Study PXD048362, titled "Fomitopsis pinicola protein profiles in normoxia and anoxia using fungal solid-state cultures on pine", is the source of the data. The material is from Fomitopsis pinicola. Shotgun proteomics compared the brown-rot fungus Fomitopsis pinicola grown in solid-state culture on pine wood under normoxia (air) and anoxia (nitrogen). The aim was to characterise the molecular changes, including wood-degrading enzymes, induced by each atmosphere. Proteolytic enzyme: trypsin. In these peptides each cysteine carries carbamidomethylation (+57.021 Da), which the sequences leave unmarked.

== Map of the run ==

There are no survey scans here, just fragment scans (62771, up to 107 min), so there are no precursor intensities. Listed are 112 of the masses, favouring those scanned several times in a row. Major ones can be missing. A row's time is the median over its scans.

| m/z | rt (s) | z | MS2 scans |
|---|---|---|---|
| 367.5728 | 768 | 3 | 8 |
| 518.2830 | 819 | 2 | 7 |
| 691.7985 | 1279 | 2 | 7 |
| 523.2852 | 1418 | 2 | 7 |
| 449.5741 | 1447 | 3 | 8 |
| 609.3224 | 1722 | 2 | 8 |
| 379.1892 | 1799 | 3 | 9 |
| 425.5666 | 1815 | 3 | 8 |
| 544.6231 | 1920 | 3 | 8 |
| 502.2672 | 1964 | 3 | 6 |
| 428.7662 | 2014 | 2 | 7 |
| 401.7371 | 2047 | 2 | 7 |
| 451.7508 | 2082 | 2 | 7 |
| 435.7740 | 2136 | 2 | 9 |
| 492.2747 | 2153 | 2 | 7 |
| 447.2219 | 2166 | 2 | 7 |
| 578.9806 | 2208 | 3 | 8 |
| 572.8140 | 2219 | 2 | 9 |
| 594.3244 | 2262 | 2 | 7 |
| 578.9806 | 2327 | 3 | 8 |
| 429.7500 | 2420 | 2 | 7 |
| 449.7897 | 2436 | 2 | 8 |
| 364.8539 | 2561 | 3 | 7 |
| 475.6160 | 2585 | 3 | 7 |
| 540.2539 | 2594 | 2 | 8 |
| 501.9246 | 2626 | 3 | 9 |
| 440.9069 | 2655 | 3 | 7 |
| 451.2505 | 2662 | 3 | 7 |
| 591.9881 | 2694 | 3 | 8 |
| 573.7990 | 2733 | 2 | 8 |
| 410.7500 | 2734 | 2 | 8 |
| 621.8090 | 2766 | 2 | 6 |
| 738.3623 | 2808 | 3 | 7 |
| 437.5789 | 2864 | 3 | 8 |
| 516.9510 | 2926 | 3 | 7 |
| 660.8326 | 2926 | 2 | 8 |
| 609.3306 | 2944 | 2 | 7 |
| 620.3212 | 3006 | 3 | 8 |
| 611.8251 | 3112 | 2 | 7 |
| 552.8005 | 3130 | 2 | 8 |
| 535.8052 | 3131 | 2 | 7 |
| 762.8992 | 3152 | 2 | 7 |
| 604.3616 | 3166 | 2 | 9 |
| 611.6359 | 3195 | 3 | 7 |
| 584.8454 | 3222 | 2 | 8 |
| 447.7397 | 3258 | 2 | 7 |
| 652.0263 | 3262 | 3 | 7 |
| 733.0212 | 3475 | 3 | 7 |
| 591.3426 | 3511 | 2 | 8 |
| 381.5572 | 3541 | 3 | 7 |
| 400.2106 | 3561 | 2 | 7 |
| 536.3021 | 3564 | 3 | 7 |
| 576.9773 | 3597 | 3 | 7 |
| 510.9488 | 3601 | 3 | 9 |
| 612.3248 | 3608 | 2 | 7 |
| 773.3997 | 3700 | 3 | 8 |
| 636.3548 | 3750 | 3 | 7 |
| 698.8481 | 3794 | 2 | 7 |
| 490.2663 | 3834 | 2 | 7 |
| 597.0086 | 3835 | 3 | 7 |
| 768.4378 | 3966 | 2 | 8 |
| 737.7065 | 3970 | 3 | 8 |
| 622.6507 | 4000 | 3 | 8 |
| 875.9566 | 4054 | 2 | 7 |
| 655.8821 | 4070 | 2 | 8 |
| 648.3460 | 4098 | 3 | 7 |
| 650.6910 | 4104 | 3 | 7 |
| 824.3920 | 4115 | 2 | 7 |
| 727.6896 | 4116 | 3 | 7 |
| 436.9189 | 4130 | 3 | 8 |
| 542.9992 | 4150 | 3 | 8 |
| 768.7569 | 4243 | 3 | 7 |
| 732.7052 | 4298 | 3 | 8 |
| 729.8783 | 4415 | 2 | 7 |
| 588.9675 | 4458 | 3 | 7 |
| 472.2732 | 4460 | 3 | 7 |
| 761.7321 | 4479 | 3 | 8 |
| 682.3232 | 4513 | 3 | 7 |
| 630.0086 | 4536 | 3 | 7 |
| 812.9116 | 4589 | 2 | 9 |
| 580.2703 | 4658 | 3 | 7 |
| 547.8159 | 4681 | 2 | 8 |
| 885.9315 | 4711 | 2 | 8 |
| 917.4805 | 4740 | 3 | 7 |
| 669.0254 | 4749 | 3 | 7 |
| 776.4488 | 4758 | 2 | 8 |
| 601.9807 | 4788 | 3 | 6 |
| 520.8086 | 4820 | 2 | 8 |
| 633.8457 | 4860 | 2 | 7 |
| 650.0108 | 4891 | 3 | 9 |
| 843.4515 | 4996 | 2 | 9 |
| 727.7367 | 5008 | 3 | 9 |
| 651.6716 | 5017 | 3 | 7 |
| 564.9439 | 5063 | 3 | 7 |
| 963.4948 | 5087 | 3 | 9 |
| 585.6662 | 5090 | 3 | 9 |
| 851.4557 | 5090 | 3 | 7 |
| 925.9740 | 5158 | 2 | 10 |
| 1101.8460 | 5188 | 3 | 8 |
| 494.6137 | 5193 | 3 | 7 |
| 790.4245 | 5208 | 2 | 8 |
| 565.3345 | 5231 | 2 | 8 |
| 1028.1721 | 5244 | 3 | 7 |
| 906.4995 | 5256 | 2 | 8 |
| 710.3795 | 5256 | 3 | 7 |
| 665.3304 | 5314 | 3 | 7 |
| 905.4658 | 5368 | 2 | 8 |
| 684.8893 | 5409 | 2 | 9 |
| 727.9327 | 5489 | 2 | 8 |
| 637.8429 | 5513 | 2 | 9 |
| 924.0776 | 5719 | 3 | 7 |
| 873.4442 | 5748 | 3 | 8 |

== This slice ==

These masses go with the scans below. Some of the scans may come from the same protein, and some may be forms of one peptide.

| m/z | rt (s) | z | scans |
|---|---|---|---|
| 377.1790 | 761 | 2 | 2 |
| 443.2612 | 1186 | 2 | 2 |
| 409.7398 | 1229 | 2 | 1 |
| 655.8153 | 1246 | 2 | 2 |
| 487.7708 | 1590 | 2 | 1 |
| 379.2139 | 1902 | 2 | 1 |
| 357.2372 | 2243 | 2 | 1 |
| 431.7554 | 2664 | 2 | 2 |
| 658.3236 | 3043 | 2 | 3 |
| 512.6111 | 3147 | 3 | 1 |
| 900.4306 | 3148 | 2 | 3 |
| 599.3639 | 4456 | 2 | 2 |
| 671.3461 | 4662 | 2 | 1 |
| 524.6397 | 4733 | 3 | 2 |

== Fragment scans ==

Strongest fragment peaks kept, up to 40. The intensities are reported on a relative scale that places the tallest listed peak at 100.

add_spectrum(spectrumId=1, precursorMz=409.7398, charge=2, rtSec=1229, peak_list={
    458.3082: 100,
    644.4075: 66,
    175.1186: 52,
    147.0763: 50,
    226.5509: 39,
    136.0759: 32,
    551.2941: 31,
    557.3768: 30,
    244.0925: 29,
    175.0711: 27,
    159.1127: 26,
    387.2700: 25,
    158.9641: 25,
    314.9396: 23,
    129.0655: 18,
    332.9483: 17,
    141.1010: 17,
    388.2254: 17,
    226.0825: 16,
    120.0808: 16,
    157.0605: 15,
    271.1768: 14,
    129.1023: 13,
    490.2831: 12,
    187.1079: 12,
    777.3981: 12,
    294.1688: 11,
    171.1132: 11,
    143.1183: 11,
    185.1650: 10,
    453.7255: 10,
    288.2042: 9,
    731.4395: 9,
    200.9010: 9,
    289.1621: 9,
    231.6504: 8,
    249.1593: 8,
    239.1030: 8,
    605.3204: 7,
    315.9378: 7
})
Peaks accounted for: 175.1186 y_1 +R | 288.2042 y_2 +I | 387.2700 y_3 +V | 458.3082 y_4 +A | 557.3768 y_5 +V | 644.4075 y_6 +S | 731.4395 y_7 +S | 175.0711 b_2 +SS | 271.1768 y_2-NH3 | 157.0605 b_2-H2O | 244.0925 b_3-H2O | 147.0763 a_2 | 143.1183 int. VA-CO | 159.1127 int. SV-CO | 171.1132 int. VA | 187.1079 int. SV
Proposed sequence: SSSVAVIR
Match probability: 0.99
Protein: acetylglutamate kinase (FOMPIDRAFT_1025150, S8DVF7, Fomitopsis schrenkii)

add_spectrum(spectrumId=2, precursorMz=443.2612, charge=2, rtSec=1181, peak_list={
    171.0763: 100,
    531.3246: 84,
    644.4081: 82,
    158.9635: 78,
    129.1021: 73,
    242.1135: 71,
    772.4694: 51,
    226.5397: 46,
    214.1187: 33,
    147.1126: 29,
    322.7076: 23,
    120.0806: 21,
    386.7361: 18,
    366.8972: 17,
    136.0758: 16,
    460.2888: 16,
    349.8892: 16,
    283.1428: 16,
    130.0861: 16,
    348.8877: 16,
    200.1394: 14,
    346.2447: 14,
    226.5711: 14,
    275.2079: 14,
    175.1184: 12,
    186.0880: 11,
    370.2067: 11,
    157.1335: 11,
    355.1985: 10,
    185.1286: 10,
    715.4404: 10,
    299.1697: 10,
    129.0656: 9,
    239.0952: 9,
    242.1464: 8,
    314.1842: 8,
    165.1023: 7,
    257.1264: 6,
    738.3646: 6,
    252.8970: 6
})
Peaks accounted for: 147.1126 y_1 +K | 275.2079 y_2 +K | 346.2447 y_3 +A | 460.2888 y_4 +N | 531.3246 y_5 +A | 644.4081 y_6 +L | 322.7076 y_6 2+ | 715.4404 y_7 +A | 772.4694 y_8 +G | 386.7361 y_8 2+ | 171.0763 b_2 +[+42.0106]-AG | 242.1135 b_3 +A | 355.1985 b_4 +L | 370.2067 b_8 2+ | 129.1021 y_1-H2O | 130.0861 y_1-NH3 | 214.1187 a_3 | 129.0656 int. GA | 157.1335 int. AL-CO | 185.1286 int. AL | 186.0880 int. AN | 200.1394 int. AK | 257.1264 int. ANA | 299.1697 int. LAN | 314.1842 int. NAK
Proposed sequence: [+42.0106]-AGALANAKK
Match probability: 0.99
Protein: V-type proton ATPase catalytic subunit A (FOMPIDRAFT_148267, S8FXR3, Fomitopsis schrenkii)

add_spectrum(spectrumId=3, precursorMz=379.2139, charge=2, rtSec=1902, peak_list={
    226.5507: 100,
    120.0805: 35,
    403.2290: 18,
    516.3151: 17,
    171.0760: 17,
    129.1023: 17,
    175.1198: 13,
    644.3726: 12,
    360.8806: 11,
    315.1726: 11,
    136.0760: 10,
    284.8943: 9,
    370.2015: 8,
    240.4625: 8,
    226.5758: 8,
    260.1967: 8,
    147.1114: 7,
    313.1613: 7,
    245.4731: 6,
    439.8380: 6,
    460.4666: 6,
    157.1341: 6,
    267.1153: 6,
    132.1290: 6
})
Relative to scan 2, this peptide measures about 128.09 Da lighter. Shared peaks include that scan's b_2 and y_1. Moved by the same mass: that scan's y_5 to 403.2290 (y_4 here), y_6 to 516.3151 (y_5 here), y_8 to 644.3726 (y_7 here).
Peaks accounted for: 147.1114 y_1 +K | 403.2290 y_4 +ANA | 516.3151 y_5 +L | 644.3726 y_7 +GA | 171.0760 b_2 +[+42.0106]-AG | 129.1023 y_1-H2O | 370.2015 parent-H2O 2+
Proposed sequence: [+42.0106]-AGALANAK
Match probability: 0.99
Protein: V-type proton ATPase catalytic subunit A (FOMPIDRAFT_148267, S8FXR3, Fomitopsis schrenkii)

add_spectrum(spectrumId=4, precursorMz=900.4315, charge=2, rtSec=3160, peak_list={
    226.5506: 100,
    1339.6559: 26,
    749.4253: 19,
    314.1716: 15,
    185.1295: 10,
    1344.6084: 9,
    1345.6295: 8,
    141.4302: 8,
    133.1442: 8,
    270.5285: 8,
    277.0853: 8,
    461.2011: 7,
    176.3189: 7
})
Peaks accounted for: 749.4253 y_7 | 1339.6559 y_13 | 185.1295 b_2 +LA | 314.1716 b_3 +E | 461.2011 b_4 +M[+15.9949]
Proposed sequence: LAEM[+15.9949]PADSGYPAYLGTK
Match probability: 0.90
Protein: V-type proton ATPase catalytic subunit A (FOMPIDRAFT_148267, S8FXR3, Fomitopsis schrenkii)

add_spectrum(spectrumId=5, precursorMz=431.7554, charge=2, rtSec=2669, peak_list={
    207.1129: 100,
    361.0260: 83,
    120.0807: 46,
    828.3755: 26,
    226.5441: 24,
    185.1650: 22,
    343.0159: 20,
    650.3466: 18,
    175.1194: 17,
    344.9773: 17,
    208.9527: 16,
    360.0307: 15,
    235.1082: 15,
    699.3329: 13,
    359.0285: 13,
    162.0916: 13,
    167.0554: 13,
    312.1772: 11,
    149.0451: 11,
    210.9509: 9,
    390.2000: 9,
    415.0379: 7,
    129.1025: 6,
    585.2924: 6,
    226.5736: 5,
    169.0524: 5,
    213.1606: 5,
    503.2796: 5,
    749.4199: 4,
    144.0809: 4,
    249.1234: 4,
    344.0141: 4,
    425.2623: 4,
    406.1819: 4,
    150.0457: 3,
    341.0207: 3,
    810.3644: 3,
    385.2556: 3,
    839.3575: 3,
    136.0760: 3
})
Peaks accounted for: 390.2000 y_3 +NEK | 503.2796 y_4 +L | 650.3466 y_5 +F | 749.4199 y_6 +V | 213.1606 b_2 +IV | 129.1025 y_1-H2O | 185.1650 a_2 | 120.0807 immonium F
Proposed sequence: IVFLNEK
Match probability: 0.98
Protein: acetylglutamate kinase (FOMPIDRAFT_1025150, S8DVF7, Fomitopsis schrenkii)

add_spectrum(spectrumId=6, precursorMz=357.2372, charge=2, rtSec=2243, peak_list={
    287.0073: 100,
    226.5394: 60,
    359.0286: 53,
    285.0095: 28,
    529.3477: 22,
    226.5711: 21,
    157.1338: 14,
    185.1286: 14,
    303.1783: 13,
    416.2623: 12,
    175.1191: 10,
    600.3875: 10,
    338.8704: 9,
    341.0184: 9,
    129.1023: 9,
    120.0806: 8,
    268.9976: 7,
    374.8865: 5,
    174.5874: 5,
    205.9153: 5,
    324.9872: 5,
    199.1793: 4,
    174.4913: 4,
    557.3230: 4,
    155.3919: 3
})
Peaks accounted for: 175.1191 y_1 +R | 303.1783 y_3 +GA | 416.2623 y_4 +I | 529.3477 y_5 +L | 600.3875 y_6 +A | 185.1286 b_2 +LA | 157.1338 a_2
Proposed sequence: LALIGAR
Match probability: 0.98
Protein: acetylglutamate kinase (FOMPIDRAFT_1025150, S8DVF7, Fomitopsis schrenkii)

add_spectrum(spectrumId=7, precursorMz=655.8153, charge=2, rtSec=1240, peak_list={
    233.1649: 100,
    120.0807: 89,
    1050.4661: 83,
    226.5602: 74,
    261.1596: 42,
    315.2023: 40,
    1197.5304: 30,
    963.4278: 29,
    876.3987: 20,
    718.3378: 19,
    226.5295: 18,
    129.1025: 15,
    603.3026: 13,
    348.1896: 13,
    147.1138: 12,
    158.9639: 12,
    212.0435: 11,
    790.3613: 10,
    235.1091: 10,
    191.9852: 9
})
Peaks accounted for: 147.1138 y_1 +K | 315.2023 y_3 +PA | 603.3026 y_6 +SSN | 718.3378 y_7 +D | 876.3987 y_9 +SA | 963.4278 y_10 +S | 1050.4661 y_11 +S | 1197.5304 y_12 +F | 261.1596 b_2 +IF | 348.1896 b_3 +S | 129.1025 y_1-H2O | 233.1649 a_2 | 120.0807 immonium F
Proposed sequence: IFSSSADSSNPAK
Match probability: 0.99
Protein: acetylglutamate kinase (FOMPIDRAFT_1025150, S8DVF7, Fomitopsis schrenkii)

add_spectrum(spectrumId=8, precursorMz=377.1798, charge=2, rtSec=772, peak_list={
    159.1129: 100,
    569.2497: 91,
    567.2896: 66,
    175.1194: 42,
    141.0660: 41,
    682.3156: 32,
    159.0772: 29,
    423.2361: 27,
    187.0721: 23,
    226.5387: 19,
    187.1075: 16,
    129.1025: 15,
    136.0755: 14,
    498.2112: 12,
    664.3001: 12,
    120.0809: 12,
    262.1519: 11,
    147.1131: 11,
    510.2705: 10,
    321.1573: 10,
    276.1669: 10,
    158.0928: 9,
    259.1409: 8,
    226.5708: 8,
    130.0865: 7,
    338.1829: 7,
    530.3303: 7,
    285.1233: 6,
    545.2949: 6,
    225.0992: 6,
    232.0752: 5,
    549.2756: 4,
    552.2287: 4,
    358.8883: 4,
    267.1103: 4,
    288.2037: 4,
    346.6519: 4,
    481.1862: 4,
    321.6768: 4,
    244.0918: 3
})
Peaks accounted for: 175.1194 y_1 +R | 276.1669 y_2 +T | 423.2361 y_3 +F | 510.2705 y_4 +S | 567.2896 y_5 +G | 682.3156 y_6 +D | 187.0721 b_2 +AD | 244.0918 b_3 +G | 158.0928 y_1-NH3 | 259.1409 y_2-NH3 | 549.2756 y_5-H2O | 664.3001 y_6-H2O | 159.0772 a_2 | 120.0809 immonium F
Proposed sequence: ADGSFTR
Match probability: 0.99
Protein: acetylglutamate kinase (FOMPIDRAFT_1025150, S8DVF7, Fomitopsis schrenkii)

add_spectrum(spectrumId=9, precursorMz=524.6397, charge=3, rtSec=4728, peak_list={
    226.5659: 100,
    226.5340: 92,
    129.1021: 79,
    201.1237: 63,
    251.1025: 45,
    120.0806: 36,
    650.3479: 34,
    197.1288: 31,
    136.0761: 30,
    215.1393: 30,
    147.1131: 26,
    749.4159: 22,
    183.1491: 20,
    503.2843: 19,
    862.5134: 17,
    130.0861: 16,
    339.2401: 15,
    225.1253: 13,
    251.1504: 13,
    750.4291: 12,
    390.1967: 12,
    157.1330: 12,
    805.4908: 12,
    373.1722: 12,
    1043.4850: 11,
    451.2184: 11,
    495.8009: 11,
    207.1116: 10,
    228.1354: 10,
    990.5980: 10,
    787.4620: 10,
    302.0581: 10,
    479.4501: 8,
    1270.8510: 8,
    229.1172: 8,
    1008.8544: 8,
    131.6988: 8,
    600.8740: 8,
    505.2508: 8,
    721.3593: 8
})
Relative to scan 5, this peptide measures about 709.40 Da heavier. Recurring here: that scan's y_3, y_4, y_5 and y_6.
Peaks accounted for: 147.1131 y_1 +K | 390.1967 y_3 +NE | 503.2843 y_4 +L | 650.3479 y_5 +F | 749.4159 y_6 +V | 862.5134 y_7 +I | 990.5980 y_8 +K | 495.8009 y_8 2+ | 600.8740 y_10 2+ +PL | 129.1021 y_1-H2O | 130.0861 y_1-NH3 | 373.1722 y_3-NH3 | 225.1253 b_2-H2O | 451.2184 b_4-H2O | 805.4908 b_7-H2O | 215.1393 a_2 | 339.2401 int. PLK | 120.0806 immonium F
Proposed sequence: ELEPLKIVFLNEK
Match probability: 0.99
Protein: acetylglutamate kinase (FOMPIDRAFT_1025150, S8DVF7, Fomitopsis schrenkii)

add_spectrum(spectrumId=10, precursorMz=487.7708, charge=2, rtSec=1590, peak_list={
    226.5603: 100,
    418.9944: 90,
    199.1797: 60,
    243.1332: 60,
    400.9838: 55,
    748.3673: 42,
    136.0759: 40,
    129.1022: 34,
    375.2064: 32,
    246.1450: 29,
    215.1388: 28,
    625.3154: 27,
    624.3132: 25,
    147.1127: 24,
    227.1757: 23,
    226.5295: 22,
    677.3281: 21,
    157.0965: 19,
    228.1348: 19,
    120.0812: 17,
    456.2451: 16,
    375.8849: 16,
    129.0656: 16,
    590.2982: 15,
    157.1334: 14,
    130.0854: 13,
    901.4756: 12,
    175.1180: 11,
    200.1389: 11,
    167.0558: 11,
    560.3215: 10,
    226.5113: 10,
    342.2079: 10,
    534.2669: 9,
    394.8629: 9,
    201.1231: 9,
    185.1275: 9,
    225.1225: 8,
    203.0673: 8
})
Peaks accounted for: 147.1127 y_1 +K | 375.2064 y_3 +PM | 590.2982 y_6 +GAS | 677.3281 y_7 +S | 748.3673 y_8 +A | 227.1757 b_2 +LL | 129.1022 y_1-H2O | 130.0854 y_1-NH3 | 199.1797 a_2
Proposed sequence: LLASGASPMK
Match probability: 0.99
Protein: acetylglutamate kinase (FOMPIDRAFT_1025150, S8DVF7, Fomitopsis schrenkii)

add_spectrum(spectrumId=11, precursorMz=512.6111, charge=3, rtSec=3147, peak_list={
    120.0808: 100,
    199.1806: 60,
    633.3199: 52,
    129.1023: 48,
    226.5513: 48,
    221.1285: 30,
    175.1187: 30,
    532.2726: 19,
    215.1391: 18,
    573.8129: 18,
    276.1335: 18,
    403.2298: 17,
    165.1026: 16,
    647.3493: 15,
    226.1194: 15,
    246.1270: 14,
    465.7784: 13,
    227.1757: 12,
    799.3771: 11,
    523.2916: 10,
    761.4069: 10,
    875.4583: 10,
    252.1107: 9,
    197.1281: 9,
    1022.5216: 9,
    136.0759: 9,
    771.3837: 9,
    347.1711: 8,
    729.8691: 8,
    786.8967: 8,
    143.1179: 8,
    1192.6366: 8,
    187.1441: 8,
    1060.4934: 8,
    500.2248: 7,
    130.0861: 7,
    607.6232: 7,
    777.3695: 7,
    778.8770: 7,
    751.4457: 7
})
Peaks accounted for: 175.1187 y_1 +R | 465.7784 y_9 2+ | 523.2916 y_10 2+ +D | 573.8129 y_11 2+ +T | 647.3493 y_12 2+ +F | 215.1391 a_2 | 120.0808 immonium F
Proposed sequence: ELFTDSGAGTLIRR
Match probability: 0.90
Protein: acetylglutamate kinase (FOMPIDRAFT_1025150, S8DVF7, Fomitopsis schrenkii)

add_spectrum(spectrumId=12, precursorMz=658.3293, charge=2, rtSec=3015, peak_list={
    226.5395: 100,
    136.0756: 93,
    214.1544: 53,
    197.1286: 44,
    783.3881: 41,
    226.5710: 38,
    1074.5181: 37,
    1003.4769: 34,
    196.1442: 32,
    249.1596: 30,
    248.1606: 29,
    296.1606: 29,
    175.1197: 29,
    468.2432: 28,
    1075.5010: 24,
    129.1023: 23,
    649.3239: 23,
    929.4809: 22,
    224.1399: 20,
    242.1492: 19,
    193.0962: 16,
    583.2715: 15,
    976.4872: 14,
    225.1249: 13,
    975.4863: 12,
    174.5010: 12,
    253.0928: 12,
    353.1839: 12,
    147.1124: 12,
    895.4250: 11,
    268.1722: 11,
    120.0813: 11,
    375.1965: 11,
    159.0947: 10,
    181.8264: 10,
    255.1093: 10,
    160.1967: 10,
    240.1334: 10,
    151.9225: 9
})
Peaks accounted for: 147.1124 y_1 +K | 248.1606 y_2 +T | 468.2432 y_4 +GY | 583.2715 y_5 +D | 783.3881 y_7 +SL | 1003.4769 y_9 +GY | 1074.5181 y_10 +A | 242.1492 b_2 +QL | 129.1023 y_1-H2O | 224.1399 b_2-H2O | 225.1249 b_2-NH3 | 296.1606 b_3-NH3 | 353.1839 b_4-NH3 | 214.1544 a_2 | 649.3239 parent-H2O 2+ | 136.0756 immonium Y
Proposed sequence: QLAGYSLDGYTK
Match probability: 0.99
Protein: acetylglutamate kinase (FOMPIDRAFT_1025150, S8DVF7, Fomitopsis schrenkii)

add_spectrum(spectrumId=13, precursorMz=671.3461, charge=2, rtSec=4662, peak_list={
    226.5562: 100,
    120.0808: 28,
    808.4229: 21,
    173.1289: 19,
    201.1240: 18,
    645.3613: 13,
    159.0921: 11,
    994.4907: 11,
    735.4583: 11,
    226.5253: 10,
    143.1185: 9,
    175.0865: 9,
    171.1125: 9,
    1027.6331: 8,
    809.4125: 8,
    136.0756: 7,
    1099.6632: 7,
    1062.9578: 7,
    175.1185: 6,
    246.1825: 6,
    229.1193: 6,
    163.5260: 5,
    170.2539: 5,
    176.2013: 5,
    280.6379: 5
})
Peaks accounted for: 246.1825 y_2 +VK | 645.3613 y_6 | 808.4229 y_7 +Y | 201.1240 b_2 +SL | 173.1289 a_2 | 120.0808 immonium F | 136.0756 immonium Y | 159.0921 immonium W
Proposed sequence: SLFWYGVQDVK
Match probability: 0.99
Protein: acetylglutamate kinase (FOMPIDRAFT_1025150, S8DVF7, Fomitopsis schrenkii)

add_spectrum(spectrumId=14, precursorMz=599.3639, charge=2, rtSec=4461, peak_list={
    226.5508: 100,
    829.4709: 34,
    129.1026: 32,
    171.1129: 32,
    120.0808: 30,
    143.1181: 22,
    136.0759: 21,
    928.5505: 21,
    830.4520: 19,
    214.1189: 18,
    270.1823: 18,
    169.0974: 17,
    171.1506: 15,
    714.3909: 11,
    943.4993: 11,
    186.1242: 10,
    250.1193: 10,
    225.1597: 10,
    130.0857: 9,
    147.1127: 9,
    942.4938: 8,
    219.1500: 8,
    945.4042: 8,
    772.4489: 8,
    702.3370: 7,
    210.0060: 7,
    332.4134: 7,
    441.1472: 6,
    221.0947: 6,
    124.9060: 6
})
Peaks accounted for: 147.1127 y_1 +K | 772.4489 y_7 | 829.4709 y_8 +G | 928.5505 y_9 +V | 171.1129 b_2 +AV | 270.1823 b_3 +V | 129.1026 y_1-H2O | 130.0857 y_1-NH3 | 143.1181 a_2 | 214.1189 int. VGG
Proposed sequence: AVVVGGLDNLLK
Match probability: 0.90
Protein: acetylglutamate kinase (FOMPIDRAFT_1025150, S8DVF7, Fomitopsis schrenkii)

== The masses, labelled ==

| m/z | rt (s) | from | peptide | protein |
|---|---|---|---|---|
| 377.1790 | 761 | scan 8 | ADGSFTR | acetylglutamate kinase (S8DVF7) |
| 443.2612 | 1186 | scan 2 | [+42.0106]-AGALANAKK | V-type proton ATPase catalytic subunit A (S8FXR3) |
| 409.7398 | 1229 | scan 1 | SSSVAVIR | acetylglutamate kinase (S8DVF7) |
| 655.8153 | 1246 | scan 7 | IFSSSADSSNPAK | acetylglutamate kinase (S8DVF7) |
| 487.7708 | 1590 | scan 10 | LLASGASPMK | acetylglutamate kinase (S8DVF7) |
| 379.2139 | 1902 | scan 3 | [+42.0106]-AGALANAK | V-type proton ATPase catalytic subunit A (S8FXR3) |
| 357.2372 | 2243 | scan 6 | LALIGAR | acetylglutamate kinase (S8DVF7) |
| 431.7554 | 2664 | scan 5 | IVFLNEK | acetylglutamate kinase (S8DVF7) |
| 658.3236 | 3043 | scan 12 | QLAGYSLDGYTK | acetylglutamate kinase (S8DVF7) |
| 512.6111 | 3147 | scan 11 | ELFTDSGAGTLIRR | acetylglutamate kinase (S8DVF7) |
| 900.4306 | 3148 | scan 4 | LAEM[+15.9949]PADSGYPAYLGTK | V-type proton ATPase catalytic subunit A (S8FXR3) |
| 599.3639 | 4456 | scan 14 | AVVVGGLDNLLK | acetylglutamate kinase (S8DVF7) |
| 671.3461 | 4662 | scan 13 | SLFWYGVQDVK | acetylglutamate kinase (S8DVF7) |
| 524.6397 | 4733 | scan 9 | ELEPLKIVFLNEK | acetylglutamate kinase (S8DVF7) |

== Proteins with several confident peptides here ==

- Scans 1, 5, 6, 7, 8, 9, 10, 11, 12, 13 and 14: 11 peptides of acetylglutamate kinase (FOMPIDRAFT_1025150, S8DVF7, Fomitopsis schrenkii). These scans cover residues 75-87, 248-260, 311-318, 325-338, 457-463, 467-477, 545-551, 577-588, 762-771 and 848-859 of its 884 residues.
- Scans 2, 3 and 4: 3 peptides of V-type proton ATPase catalytic subunit A (FOMPIDRAFT_148267, S8FXR3, Fomitopsis schrenkii). These scans cover residues 2-10 and 371-387 of its 617 residues.